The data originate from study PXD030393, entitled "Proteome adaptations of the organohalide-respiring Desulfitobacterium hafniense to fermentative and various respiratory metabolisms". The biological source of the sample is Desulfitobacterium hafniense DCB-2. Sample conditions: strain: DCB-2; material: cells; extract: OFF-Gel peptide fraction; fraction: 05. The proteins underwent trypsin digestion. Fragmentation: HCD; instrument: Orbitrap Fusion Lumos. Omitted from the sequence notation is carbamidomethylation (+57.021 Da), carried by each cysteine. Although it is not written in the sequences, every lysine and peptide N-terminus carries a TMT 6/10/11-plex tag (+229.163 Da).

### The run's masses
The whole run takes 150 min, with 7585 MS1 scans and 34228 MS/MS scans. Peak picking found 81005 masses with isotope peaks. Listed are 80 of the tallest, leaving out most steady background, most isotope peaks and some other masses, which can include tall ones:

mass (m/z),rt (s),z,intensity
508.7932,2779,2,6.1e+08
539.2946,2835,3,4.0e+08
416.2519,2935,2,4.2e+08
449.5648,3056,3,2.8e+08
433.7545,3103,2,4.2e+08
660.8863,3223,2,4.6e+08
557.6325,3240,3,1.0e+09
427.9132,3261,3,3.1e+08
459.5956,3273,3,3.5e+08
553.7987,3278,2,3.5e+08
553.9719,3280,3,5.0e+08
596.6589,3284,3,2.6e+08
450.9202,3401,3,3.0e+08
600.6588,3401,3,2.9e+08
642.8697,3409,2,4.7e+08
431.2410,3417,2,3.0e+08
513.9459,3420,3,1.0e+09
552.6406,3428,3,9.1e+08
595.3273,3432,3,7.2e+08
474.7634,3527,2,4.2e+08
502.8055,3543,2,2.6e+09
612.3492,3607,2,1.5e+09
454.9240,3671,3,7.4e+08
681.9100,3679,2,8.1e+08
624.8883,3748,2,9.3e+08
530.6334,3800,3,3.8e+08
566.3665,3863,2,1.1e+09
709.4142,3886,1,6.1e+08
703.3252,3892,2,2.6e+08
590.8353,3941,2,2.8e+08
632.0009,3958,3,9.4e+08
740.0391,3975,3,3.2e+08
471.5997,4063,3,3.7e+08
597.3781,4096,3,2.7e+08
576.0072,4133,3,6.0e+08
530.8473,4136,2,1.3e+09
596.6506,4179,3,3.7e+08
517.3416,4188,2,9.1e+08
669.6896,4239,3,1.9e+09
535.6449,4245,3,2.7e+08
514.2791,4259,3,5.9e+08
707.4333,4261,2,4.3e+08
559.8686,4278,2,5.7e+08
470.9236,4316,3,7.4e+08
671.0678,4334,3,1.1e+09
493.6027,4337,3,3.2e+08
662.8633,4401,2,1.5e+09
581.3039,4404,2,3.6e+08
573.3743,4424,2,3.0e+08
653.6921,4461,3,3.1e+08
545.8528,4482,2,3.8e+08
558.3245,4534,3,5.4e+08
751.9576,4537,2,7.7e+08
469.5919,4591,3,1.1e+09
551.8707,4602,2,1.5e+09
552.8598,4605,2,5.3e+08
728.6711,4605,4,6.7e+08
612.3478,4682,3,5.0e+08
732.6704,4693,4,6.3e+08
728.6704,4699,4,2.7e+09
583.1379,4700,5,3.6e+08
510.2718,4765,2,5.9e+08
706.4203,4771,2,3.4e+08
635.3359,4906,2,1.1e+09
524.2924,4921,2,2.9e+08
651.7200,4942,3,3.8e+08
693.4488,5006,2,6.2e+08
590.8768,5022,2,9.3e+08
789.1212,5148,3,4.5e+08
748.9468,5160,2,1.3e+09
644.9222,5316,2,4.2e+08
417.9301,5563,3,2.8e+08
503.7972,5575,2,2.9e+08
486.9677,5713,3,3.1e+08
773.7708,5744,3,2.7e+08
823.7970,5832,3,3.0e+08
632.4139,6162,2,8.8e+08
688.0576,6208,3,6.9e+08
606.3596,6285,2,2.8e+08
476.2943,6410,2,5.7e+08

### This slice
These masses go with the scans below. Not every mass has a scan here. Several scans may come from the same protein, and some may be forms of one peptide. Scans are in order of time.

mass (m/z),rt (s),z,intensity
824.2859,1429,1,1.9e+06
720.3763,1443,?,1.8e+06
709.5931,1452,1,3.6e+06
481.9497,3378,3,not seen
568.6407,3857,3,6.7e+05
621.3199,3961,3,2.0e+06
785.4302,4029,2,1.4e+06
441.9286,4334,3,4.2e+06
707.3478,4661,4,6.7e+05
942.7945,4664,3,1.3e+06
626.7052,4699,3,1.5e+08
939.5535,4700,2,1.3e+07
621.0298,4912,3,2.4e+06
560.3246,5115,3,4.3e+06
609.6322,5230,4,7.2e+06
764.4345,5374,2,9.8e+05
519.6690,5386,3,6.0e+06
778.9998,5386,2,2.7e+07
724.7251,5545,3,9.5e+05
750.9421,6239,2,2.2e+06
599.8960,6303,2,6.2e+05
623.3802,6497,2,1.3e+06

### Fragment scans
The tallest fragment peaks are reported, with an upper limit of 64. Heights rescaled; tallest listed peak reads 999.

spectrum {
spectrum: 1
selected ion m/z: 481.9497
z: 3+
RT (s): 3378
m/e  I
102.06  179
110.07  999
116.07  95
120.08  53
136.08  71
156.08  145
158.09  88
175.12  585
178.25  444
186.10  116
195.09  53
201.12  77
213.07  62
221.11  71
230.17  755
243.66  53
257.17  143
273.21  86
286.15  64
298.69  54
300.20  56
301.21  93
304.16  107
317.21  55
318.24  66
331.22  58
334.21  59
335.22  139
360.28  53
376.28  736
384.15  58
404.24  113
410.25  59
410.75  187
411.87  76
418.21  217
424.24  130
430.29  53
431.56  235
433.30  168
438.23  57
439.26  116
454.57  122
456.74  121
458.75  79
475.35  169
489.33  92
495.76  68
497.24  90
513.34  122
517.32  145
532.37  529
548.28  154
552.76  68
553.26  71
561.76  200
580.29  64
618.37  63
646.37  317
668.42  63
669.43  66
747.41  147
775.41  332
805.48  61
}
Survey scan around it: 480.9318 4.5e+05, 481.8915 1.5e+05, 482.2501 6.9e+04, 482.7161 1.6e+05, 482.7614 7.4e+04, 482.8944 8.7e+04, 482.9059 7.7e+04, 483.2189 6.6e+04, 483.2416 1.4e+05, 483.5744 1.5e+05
Call: SSLEEHGVK
Certainty: very strong, 99%
Protein: Metallophosphoesterase (Dhaf_1255, B8G197)
Ion assignments:
- 102.06: immonium E
- 110.07: immonium H
- 230.17: cleaved tag
- 317.21: b1
- 335.22: y4(2+)
- 376.28: y1
- 404.24: b2
- 456.74: b6(2+)
- 475.35: y2
- 489.33: a3
- 517.32: b3
- 532.37: y3
- 618.37: a4
- 646.37: b4
- 669.43: y4
- 747.41: a5
- 775.41: b5

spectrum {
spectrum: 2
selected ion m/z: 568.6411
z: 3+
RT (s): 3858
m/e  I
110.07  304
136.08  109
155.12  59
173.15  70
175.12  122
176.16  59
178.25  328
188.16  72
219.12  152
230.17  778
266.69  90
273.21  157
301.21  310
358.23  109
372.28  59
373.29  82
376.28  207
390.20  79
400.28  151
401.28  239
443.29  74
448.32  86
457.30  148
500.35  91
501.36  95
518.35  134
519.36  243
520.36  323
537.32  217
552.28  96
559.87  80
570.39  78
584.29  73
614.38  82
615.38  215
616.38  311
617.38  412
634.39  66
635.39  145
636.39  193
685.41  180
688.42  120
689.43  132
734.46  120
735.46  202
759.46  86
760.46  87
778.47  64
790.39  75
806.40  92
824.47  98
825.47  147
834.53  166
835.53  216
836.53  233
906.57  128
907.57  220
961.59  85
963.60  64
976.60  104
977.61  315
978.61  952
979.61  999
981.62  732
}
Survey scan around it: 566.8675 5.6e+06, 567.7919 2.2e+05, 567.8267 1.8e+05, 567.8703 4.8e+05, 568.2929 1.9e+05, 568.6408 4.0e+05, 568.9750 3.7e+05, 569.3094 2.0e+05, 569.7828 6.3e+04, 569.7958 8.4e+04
Call: QVIDTQTHTFRE
Certainty: strong, 90%
Protein: Transcriptional regulator, XRE family (Dhaf_2097, B8FRZ5)
Ion assignments:
- 110.07: immonium H
- 230.17: cleaved tag
- 358.23: b1
- 457.30: b2
- 552.28: y4
- 570.39: b3
- 685.41: b4
- 790.39: y6

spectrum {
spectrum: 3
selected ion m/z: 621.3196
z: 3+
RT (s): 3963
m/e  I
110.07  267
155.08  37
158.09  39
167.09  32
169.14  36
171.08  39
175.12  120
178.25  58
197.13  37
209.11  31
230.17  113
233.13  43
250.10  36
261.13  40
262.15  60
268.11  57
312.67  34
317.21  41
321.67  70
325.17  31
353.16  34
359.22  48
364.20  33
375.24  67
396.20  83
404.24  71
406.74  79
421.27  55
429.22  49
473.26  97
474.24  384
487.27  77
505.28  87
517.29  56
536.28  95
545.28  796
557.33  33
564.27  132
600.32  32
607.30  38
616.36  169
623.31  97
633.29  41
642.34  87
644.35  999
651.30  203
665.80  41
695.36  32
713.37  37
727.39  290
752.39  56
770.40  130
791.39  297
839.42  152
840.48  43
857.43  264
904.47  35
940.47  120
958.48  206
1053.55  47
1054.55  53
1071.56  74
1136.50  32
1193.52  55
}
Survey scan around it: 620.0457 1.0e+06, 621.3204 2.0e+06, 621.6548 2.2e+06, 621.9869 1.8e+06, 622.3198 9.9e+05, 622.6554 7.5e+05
Call: EDAVM[+15.9949]LTSGAH[+15.9949]NLSR
Certainty: very weak, 25%
Protein: Beta-lactamase domain protein (Dhaf_3607, B8FQT7), if the peptide is right
Ion assignments:
- 110.07: immonium H
- 158.09: y1-NH3
- 175.12: y1
- 230.17: cleaved tag
- 233.13: internal-M[+15.9949]L-CO
- 261.13: internal-M[+15.9949]L
- 262.15: y2
- 268.11: internal-H[+15.9949]N
- 312.67: y5-H2O(2+)
- 321.67: y5(2+)
- 359.22: b1
- 375.24: y3
- 429.22: y8(2+)
- 474.24: b2
- 517.29: a3
- 545.28: b3
- 616.36: a4
- 642.34: y5
- 644.35: b4
- 695.36: y6-H2O
- 713.37: y6
- 727.39: b5-CH4SO
- 752.39: y7-H2O
- 770.40: y7
- 791.39: b5
- 839.42: y8-H2O
- 840.48: b6-CH4SO
- 857.43: y8
- 904.47: b6
- 940.47: y9-H2O
- 958.48: y9
- 1053.55: y10-H2O
- 1054.55: y10-H2O 13C
- 1071.56: y10

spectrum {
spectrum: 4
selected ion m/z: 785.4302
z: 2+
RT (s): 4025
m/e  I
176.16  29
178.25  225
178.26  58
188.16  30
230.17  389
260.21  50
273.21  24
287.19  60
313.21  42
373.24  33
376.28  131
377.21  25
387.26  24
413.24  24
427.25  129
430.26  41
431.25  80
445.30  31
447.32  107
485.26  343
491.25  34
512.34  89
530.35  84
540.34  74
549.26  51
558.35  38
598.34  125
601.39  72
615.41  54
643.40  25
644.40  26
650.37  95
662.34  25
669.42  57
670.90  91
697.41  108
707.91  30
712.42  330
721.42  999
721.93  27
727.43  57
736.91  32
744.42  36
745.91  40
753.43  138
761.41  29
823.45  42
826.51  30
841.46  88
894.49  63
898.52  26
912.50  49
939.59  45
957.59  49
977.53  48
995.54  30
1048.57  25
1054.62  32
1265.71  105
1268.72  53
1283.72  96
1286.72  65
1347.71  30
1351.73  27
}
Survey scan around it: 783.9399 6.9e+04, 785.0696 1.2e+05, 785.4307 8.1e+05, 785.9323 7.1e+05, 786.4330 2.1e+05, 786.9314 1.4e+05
Call: not identified

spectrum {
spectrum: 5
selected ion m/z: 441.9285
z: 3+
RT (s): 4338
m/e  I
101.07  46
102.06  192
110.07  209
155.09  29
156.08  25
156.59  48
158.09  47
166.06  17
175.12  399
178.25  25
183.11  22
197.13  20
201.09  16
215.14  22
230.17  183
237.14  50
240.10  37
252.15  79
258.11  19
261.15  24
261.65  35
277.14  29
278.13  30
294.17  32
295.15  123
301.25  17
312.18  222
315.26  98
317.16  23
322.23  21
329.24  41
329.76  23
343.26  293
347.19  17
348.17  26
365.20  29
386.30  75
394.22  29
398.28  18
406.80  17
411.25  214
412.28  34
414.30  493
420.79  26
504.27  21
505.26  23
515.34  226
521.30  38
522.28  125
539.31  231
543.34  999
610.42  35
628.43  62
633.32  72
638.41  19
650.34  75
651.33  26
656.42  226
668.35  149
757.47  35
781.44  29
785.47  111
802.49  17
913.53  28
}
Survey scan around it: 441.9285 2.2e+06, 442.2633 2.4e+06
Call: LAELEQVHR
Certainty: very strong, 99%
Protein: Farnesyl diphosphate synthase (Dhaf_3491, B8FQ48)
Ion assignments:
- 101.07: immonium Q
- 102.06: immonium E
- 110.07: immonium H
- 156.59: y2(2+)
- 158.09: y1-NH3
- 175.12: y1
- 201.09: internal-AE
- 230.17: cleaved tag
- 237.14: internal-VH
- 240.10: internal-EQ-H2O
- 258.11: internal-EQ
- 261.15: y6(3+)
- 261.65: y4-NH3(2+)
- 294.17: y2-H2O
- 295.15: y2-NH3
- 312.18: y2
- 315.26: a1
- 343.26: b1
- 365.20: internal-QVH
- 386.30: a2
- 394.22: y3-NH3
- 411.25: y3
- 414.30: b2
- 515.34: a3
- 521.30: y4-H2O
- 522.28: y4-NH3
- 539.31: y4
- 543.34: b3
- 628.43: a4
- 638.41: b4-H2O
- 650.34: y5-H2O
- 651.33: y5-NH3
- 656.42: b4
- 668.35: y5
- 757.47: a5
- 781.44: y6
- 785.47: b5
- 913.53: b6

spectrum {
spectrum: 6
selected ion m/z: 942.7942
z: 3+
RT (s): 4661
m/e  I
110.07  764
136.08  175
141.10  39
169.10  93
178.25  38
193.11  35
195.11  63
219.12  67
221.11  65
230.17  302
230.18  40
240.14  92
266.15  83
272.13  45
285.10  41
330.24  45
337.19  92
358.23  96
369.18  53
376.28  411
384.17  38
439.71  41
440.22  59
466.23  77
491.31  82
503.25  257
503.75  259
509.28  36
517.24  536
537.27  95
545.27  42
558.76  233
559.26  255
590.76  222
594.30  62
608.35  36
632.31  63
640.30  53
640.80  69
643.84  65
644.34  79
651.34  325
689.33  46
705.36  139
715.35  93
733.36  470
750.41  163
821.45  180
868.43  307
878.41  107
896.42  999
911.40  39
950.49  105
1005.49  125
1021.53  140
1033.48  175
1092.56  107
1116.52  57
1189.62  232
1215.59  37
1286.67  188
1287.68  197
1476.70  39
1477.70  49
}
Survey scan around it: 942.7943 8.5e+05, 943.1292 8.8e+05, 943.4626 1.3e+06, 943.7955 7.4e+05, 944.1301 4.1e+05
Call: QCGGTYHM[+15.9949]VFNPPAAEAVCDK
Certainty: very strong, 99%
Protein: Adenylate kinase (adk, B8G1Y7)
Ion assignments:
- 110.07: immonium H
- 136.08: immonium Y
- 141.10: internal-PA-CO
- 169.10: internal-PA
- 195.11: internal-PP
- 230.17: cleaved tag
- 240.14: internal-PAA
- 266.15: internal-PPA
- 272.13: internal-AAE
- 285.10: internal-HM[+15.9949]
- 330.24: a1
- 337.19: internal-PPAA
- 358.23: b1
- 369.18: internal-PAAE
- 376.28: y1
- 384.17: internal-HM[+15.9949]V
- 440.22: internal-PAAEA
- 466.23: internal-PPAAE
- 491.31: y2
- 517.24: b7(2+)
- 537.27: internal-PPAAEA
- 590.76: b8(2+)
- 632.31: b4
- 640.30: b9(2+)
- 640.80: b9(2+) 13C
- 643.84: y10(2+)
- 644.34: y10(2+) 13C
- 651.34: y3
- 705.36: a5
- 715.35: b5-H2O
- 733.36: b5
- 750.41: y4
- 821.45: y5
- 868.43: a6
- 878.41: b6-H2O
- 896.42: b6
- 950.49: y6
- 1005.49: a7
- 1021.53: y7
- 1033.48: b7
- 1092.56: y8
- 1116.52: b8-CH4SO
- 1189.62: y9
- 1215.59: b9-CH4SO
- 1286.67: y10
- 1287.68: y10 13C
- 1476.70: b11-CH4SO
- 1477.70: b11-CH4SO 13C

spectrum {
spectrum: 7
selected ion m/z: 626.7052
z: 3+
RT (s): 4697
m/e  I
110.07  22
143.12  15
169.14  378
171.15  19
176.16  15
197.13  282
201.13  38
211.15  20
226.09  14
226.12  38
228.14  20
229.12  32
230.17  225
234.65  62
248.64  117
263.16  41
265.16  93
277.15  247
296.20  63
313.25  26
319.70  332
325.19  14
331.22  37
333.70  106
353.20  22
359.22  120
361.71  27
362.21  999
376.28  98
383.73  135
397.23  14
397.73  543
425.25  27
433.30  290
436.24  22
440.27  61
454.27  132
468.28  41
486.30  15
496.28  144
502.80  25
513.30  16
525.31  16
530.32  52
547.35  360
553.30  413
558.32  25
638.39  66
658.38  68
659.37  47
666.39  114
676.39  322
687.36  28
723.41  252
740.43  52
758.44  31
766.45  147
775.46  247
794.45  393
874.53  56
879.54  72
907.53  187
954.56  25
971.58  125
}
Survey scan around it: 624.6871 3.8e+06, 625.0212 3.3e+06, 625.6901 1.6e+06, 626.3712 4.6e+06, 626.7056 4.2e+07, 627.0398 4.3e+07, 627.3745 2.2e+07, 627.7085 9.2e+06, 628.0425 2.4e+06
Call: EHGIGALPVVENGK
Certainty: very strong, 99%
Protein: CBS domain containing protein (Dhaf_4941, B8G0J8)
Ion assignments:
- 110.07: immonium H
- 169.14: internal-PV-CO
- 197.13: internal-PV
- 201.13: internal-VE-CO
- 211.15: internal-LP
- 228.14: internal-GIG
- 229.12: internal-VE
- 230.17: cleaved tag
- 248.64: b2(2+)
- 277.15: b3(2+)
- 296.20: internal-PVV
- 331.22: a1
- 333.70: b4(2+)
- 353.20: b5-H2O(2+)
- 359.22: b1
- 362.21: b5(2+)
- 376.28: y1
- 397.73: b6(2+)
- 425.25: internal-PVVE
- 433.30: y2
- 454.27: b7(2+)
- 468.28: a2
- 486.30: y7(2+)
- 496.28: b2
- 502.80: b8(2+)
- 525.31: a3
- 530.32: y3-NH3
- 547.35: y3
- 553.30: b3
- 638.39: a4
- 658.38: y4-H2O
- 659.37: y4-NH3
- 666.39: b4
- 676.39: y4
- 723.41: b5
- 758.44: y5-NH3
- 766.45: a6
- 775.46: y5
- 794.45: b6
- 874.53: y6
- 879.54: a7
- 907.53: b7
- 954.56: y7-NH3
- 971.58: y7

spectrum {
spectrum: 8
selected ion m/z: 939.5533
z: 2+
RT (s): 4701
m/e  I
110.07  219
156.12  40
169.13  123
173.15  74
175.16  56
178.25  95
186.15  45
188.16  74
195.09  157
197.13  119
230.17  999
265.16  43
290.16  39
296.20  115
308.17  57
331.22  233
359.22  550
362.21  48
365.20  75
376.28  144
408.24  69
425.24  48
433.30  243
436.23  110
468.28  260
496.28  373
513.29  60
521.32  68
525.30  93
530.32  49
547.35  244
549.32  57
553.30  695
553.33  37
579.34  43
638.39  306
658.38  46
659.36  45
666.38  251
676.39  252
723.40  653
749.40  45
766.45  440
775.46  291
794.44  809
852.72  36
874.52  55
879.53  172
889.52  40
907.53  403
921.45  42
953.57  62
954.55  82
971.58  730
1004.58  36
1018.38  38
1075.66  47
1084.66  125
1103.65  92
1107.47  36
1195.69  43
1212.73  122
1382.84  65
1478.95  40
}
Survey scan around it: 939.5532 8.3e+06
The same neutral mass as scan 7, in a different charge state and at about the same time. Shared peaks include that scan's b7, y1, y2, y3, y4, y5, y6 and y7.
Call: EHGIGALPVVENGK
Certainty: very strong, 99%
Protein: CBS domain containing protein (Dhaf_4941, B8G0J8)
Ion assignments:
- 110.07: immonium H
- 169.13: internal-PV-CO
- 195.09: internal-HG
- 197.13: internal-PV
- 230.17: cleaved tag
- 296.20: internal-PVV
- 308.17: internal-HGI
- 331.22: a1
- 359.22: b1
- 365.20: internal-HGIG
- 376.28: y1
- 425.24: internal-PVVE
- 433.30: y2
- 468.28: a2
- 496.28: b2
- 525.30: a3
- 530.32: y3-NH3
- 547.35: y3
- 553.30: b3
- 638.39: a4
- 658.38: y4-H2O
- 659.36: y4-NH3
- 666.38: b4
- 676.39: y4
- 723.40: b5
- 766.45: a6
- 775.46: y5
- 794.44: b6
- 874.52: y6
- 879.53: a7
- 889.52: b7-H2O
- 907.53: b7
- 953.57: y7-H2O
- 954.55: y7-NH3
- 971.58: y7
- 1004.58: b8
- 1075.66: a9
- 1084.66: y8
- 1103.65: b9
- 1212.73: y10
- 1382.84: y12

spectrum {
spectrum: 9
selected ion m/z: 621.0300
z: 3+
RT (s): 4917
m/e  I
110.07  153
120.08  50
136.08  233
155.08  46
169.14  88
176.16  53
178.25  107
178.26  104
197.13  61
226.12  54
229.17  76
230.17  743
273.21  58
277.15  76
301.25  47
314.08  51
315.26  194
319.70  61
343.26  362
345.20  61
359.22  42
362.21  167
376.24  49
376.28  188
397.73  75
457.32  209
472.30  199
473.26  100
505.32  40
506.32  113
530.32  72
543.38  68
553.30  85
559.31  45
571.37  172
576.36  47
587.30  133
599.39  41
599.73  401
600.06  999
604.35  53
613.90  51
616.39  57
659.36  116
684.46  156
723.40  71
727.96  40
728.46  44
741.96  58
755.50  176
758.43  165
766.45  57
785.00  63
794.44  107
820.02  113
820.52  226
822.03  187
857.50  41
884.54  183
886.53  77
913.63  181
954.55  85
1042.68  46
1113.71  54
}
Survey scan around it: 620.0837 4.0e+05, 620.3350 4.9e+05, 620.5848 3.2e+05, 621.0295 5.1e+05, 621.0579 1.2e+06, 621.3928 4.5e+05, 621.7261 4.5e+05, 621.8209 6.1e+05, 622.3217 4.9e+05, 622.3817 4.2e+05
Compared with scan 8, this peptide measures about 17.02 Da lighter. The peaks in common include that scan's b1, b3, b5, b6 and y1. Moved by the same mass: that scan's y3 to 530.32, y4 to 659.36, y5 to 758.43, y6 to 857.50, y7 to 954.55.
Call: EHGIGALPVVEN[-17.0265]GK
Certainty: moderate, 70%
Protein: CBS domain containing protein (Dhaf_4941, B8G0J8), if the peptide is right
Ion assignments:
- 110.07: immonium H
- 230.17: cleaved tag
- 277.15: b3(2+)
- 359.22: b1
- 362.21: b5(2+)
- 376.28: y1
- 397.73: b6(2+)
- 530.32: y3
- 553.30: b3
- 659.36: y4
- 723.40: b5
- 758.43: y5
- 766.45: a6
- 794.44: b6
- 857.50: y6
- 954.55: y7

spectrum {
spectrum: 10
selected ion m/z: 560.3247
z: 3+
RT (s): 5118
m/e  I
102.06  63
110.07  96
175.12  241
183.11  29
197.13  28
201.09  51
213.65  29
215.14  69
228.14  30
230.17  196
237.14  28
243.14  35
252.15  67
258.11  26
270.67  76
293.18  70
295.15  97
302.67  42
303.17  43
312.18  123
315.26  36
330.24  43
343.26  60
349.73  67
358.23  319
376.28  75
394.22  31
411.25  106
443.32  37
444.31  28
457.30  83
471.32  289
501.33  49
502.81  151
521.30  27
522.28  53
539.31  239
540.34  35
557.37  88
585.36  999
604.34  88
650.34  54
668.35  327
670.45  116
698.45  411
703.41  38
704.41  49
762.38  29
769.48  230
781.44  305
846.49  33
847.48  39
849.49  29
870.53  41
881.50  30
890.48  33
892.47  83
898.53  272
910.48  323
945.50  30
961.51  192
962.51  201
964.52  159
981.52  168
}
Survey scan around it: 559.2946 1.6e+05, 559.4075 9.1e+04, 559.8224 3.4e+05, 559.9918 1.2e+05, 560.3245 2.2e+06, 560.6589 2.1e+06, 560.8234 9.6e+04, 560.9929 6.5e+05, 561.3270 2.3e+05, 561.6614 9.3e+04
Against scan 5, this peptide measures about 355.19 Da heavier. Recurring here: that scan's y1, y2, y3, y4, y5 and y6. Moved by the same mass: that scan's b1 to 698.45 (b4 here), b2 to 769.48 (b5 here), b3 to 898.53 (b6 here).
Call: QLNLAELEQVHR
Certainty: very strong, 99%
Protein: Farnesyl diphosphate synthase (Dhaf_3491, B8FQ48)
Ion assignments:
- 102.06: immonium E
- 110.07: immonium H
- 175.12: y1
- 201.09: internal-AE
- 215.14: internal-EL-CO
- 228.14: internal-LN
- 230.17: cleaved tag
- 237.14: internal-VH
- 243.14: internal-EL
- 258.11: internal-EQ
- 295.15: y2-NH3
- 312.18: y2
- 330.24: a1
- 358.23: b1
- 394.22: y3-NH3
- 411.25: y3
- 443.32: a2
- 471.32: b2
- 521.30: y4-H2O
- 522.28: y4-NH3
- 539.31: y4
- 557.37: a3
- 585.36: b3
- 650.34: y5-H2O
- 668.35: y5
- 670.45: a4
- 698.45: b4
- 769.48: b5
- 781.44: y6
- 870.53: a6
- 881.50: b6-NH3
- 892.47: y7-H2O
- 898.53: b6
- 910.48: y7
- 981.52: y8

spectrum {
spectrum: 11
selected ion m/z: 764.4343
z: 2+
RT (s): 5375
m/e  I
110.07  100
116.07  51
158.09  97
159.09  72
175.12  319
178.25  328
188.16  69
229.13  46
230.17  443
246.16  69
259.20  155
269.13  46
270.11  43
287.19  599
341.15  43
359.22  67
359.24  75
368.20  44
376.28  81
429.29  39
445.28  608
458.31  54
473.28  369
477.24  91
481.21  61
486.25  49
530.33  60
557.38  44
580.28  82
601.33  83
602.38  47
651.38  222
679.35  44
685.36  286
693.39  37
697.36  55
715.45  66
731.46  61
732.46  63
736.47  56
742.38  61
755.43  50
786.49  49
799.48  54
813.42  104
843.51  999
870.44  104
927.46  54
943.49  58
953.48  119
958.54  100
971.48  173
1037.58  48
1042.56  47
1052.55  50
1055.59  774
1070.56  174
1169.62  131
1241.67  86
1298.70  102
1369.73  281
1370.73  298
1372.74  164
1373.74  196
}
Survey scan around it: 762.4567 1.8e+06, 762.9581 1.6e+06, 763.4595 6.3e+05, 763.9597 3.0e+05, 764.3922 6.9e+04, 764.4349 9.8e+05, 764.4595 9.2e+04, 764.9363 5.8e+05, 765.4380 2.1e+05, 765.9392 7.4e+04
Call: GWPDGAGTVVLAR
Certainty: very strong, 99%
Protein: Putative cell wall binding repeat 2-containing protein (Dhaf_4506, B8FWK9)
Ion assignments:
- 158.09: y1-NH3
- 159.09: immonium W
- 175.12: y1
- 229.13: y2-NH3
- 230.17: cleaved tag
- 246.16: y2
- 259.20: a1
- 270.11: internal-PDG
- 287.19: b1
- 341.15: internal-PDGA
- 359.24: y3
- 445.28: a2
- 458.31: y4
- 473.28: b2
- 557.38: y5
- 685.36: b4
- 715.45: y7
- 742.38: b5
- 755.43: prec-H2O(2+)
- 786.49: y8
- 813.42: b6
- 843.51: y9
- 870.44: b7
- 943.49: a8
- 953.48: b8-H2O
- 958.54: y10
- 971.48: b8
- 1037.58: y11-H2O
- 1042.56: a9
- 1052.55: b9-H2O
- 1055.59: y11
- 1070.56: b9
- 1169.62: b10
- 1241.67: y12

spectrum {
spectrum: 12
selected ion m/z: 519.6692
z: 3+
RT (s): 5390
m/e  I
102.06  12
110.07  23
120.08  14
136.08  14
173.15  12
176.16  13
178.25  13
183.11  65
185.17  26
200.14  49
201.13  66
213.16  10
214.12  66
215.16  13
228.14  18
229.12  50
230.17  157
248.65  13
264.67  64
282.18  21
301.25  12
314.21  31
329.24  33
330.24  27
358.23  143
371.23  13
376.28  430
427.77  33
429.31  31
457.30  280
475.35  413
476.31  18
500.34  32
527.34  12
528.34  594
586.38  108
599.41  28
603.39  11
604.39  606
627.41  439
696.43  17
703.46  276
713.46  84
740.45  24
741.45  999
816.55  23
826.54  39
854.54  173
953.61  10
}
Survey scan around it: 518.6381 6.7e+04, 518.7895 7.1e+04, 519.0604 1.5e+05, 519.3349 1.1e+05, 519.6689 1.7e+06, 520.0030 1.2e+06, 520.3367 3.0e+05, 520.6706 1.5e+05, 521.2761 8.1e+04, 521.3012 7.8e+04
Call: QVAVNIVEVK
Certainty: very strong, 99%
Protein: Small ribosomal subunit protein uS3 (rpsC, B8G1X2)
Ion assignments:
- 102.06: immonium E
- 185.17: internal-IV-CO
- 200.14: internal-NI-CO
- 201.13: internal-VE-CO
- 213.16: internal-IV
- 214.12: internal-VN
- 228.14: internal-NI
- 229.12: internal-VE
- 230.17: cleaved tag
- 330.24: a1
- 358.23: b1
- 376.28: y1
- 429.31: a2
- 457.30: b2
- 475.35: y2
- 500.34: a3
- 528.34: b3
- 586.38: y3-H2O
- 599.41: a4
- 604.39: y3
- 627.41: b4
- 703.46: y4
- 713.46: a5
- 741.45: b5
- 816.55: y5
- 826.54: a6
- 854.54: b6
- 953.61: b7

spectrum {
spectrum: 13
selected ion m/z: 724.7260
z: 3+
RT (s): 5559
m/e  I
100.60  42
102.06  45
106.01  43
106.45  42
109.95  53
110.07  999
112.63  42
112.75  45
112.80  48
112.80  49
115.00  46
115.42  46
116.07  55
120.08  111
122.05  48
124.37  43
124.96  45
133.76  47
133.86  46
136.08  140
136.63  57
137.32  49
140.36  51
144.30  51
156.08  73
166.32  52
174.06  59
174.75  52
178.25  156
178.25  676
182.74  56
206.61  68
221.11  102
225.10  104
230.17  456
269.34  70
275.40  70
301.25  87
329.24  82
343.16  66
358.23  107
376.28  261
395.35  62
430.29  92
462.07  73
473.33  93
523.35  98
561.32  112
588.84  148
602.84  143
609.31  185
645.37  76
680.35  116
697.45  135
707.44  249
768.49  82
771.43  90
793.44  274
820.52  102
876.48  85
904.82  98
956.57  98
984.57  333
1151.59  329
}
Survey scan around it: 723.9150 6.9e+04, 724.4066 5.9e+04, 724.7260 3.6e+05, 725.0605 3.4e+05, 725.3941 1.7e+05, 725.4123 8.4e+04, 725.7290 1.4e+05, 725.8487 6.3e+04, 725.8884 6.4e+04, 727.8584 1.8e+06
Call: YTDALTAADHIM[+15.9949]TFK
Certainty: very strong, 99%
Protein: Glutamine synthetase (Dhaf_0994, B8FYG7)
Ion assignments:
- 110.07: immonium H
- 120.08: immonium F
- 136.08: immonium Y
- 230.17: cleaved tag
- 376.28: y1
- 523.35: y2
- 609.31: b3
- 680.35: b4
- 707.44: y4-CH4SO
- 771.43: y4
- 793.44: b5
- 820.52: y5-CH4SO
- 876.48: b6-H2O
- 1151.59: b9

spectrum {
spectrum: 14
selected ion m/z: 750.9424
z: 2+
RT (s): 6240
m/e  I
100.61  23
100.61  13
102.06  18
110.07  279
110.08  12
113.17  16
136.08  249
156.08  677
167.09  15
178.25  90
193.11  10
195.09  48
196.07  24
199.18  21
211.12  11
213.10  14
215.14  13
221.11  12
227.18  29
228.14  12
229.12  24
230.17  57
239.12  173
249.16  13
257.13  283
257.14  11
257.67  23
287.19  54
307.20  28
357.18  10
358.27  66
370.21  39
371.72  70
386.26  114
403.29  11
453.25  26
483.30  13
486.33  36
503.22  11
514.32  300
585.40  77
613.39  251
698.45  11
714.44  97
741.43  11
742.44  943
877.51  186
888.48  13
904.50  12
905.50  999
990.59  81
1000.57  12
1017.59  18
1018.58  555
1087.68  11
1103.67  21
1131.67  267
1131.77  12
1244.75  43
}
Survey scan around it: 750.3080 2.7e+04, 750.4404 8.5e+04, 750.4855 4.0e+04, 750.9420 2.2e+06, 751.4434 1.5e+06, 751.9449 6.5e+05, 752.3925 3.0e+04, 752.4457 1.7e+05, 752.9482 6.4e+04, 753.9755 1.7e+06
Call: GVQVEYILLTH
Certainty: very strong, 99%
Protein: Beta-lactamase domain protein (Dhaf_3607, B8FQT7)
Ion assignments:
- 102.06: immonium E
- 110.07: immonium H
- 136.08: immonium Y
- 156.08: y1
- 199.18: internal-IL-CO
- 215.14: internal-LT
- 227.18: internal-IL
- 228.14: internal-VQ
- 229.12: internal-VE
- 230.17: cleaved tag
- 239.12: y2-H2O
- 257.13: y2
- 287.19: b1
- 357.18: internal-QVE
- 358.27: a2
- 370.21: y3
- 386.26: b2
- 483.30: y4
- 486.33: a3
- 514.32: b3
- 585.40: a4
- 613.39: b4
- 714.44: a5
- 741.43: y6-H2O
- 742.44: b5
- 877.51: a6
- 905.50: b6
- 990.59: a7
- 1000.57: b7-H2O
- 1018.58: b7
- 1103.67: a8
- 1131.67: b8
- 1244.75: b9

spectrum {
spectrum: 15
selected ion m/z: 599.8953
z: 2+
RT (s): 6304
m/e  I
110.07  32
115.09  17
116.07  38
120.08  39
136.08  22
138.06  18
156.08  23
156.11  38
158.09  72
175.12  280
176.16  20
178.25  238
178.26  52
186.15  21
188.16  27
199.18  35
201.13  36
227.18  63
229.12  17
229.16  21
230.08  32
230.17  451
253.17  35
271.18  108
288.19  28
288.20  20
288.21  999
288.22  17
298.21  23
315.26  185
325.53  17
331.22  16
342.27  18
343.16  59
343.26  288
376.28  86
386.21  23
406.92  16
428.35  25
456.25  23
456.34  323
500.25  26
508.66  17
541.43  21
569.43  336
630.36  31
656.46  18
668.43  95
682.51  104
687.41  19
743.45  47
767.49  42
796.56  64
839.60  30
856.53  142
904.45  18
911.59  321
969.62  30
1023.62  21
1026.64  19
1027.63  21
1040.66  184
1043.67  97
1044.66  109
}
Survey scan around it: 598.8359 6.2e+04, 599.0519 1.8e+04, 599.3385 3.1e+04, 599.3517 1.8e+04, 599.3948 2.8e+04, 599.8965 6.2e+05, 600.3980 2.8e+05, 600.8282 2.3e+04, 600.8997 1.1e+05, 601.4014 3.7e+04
Call: ILLINDLR
Certainty: very strong, 99%
Protein: DUF1836 domain-containing protein (Dhaf_2901, B8FYK1)
Ion assignments:
- 158.09: y1-NH3
- 175.12: y1
- 199.18: internal-LL-CO
- 201.13: internal-DL-CO
- 227.18: internal-LL
- 229.12: internal-DL
- 230.08: internal-ND
- 230.17: cleaved tag
- 271.18: y2-NH3
- 288.21: y2
- 315.26: a1
- 343.16: internal-IND
- 343.26: b1
- 386.21: y3-NH3
- 428.35: a2
- 456.25: internal-LIND
- 456.34: b2
- 500.25: y4-NH3
- 541.43: a3
- 569.43: b3
- 630.36: y5
- 682.51: b4
- 743.45: y6
- 796.56: b5
- 856.53: y7
- 911.59: b6

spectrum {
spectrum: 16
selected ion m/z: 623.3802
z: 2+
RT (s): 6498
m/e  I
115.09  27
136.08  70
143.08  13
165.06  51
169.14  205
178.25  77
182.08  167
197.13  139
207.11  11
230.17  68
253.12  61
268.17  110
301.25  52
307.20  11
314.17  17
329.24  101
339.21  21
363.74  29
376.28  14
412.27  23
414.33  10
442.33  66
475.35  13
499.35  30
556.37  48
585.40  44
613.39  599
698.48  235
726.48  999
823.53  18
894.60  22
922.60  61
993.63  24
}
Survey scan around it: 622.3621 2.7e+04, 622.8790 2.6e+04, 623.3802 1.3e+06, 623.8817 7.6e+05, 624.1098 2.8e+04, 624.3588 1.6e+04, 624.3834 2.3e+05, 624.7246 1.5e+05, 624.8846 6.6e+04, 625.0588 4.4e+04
Call: VIGGGLPVAAY
Certainty: very strong, 99%
Protein: Glutamate-1-semialdehyde 2,1-aminomutase (hemL, B8G2L6)
Ion assignments:
- 115.09: internal-AA-CO
- 136.08: immonium Y
- 143.08: internal-AA
- 169.14: internal-PV-CO
- 182.08: y1
- 197.13: internal-PV
- 230.17: cleaved tag
- 253.12: y2
- 268.17: internal-GLP
- 301.25: a1
- 329.24: b1
- 339.21: internal-PVAA
- 414.33: a2
- 442.33: b2
- 499.35: b3
- 556.37: b4
- 585.40: a5
- 613.39: b5
- 698.48: a6
- 726.48: b6
- 823.53: b7
- 894.60: a8
- 922.60: b8
- 993.63: b9

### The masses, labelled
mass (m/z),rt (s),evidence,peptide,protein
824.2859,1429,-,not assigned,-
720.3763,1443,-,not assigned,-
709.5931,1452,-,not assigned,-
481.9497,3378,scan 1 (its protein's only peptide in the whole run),SSLEEHGVK,Metallophosphoesterase (B8G197) (rests on one peptide)
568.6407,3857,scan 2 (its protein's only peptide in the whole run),QVIDTQTHTFRE,"Transcriptional regulator, XRE family (B8FRZ5) (rests on one peptide)"
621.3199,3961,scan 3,EDAVM[+15.9949]LTSGAH[+15.9949]NLSR (only a guess),"Beta-lactamase domain protein (B8FQT7), if the peptide is right"
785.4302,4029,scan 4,not assigned,-
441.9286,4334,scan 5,LAELEQVHR,Farnesyl diphosphate synthase (B8FQ48)
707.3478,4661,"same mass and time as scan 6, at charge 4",QCGGTYHM[+15.9949]VFNPPAAEAVCDK,adk
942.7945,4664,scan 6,QCGGTYHM[+15.9949]VFNPPAAEAVCDK,adk
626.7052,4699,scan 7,EHGIGALPVVENGK,CBS domain containing protein (B8G0J8)
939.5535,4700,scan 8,EHGIGALPVVENGK,CBS domain containing protein (B8G0J8)
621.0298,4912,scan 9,EHGIGALPVVEN[-17.0265]GK (uncertain),"CBS domain containing protein (B8G0J8), if the peptide is right"
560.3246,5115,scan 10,QLNLAELEQVHR,Farnesyl diphosphate synthase (B8FQ48)
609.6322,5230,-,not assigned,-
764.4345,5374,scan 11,GWPDGAGTVVLAR,Putative cell wall binding repeat 2-containing protein (B8FWK9)
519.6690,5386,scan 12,QVAVNIVEVK,rpsC
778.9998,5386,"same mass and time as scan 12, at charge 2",QVAVNIVEVK,rpsC
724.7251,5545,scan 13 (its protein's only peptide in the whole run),YTDALTAADHIM[+15.9949]TFK,Glutamine synthetase (B8FYG7) (rests on one peptide)
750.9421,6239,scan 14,GVQVEYILLTH,Beta-lactamase domain protein (B8FQT7)
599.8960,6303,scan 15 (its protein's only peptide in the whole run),ILLINDLR,DUF1836 domain-containing protein (B8FYK1) (rests on one peptide)
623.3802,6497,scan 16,VIGGGLPVAAY,hemL

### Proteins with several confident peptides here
- Scans 5 and 10: 2 peptides of Farnesyl diphosphate synthase (Dhaf_3491, B8FQ48). These scans cover residues 163-174 of its 290 residues.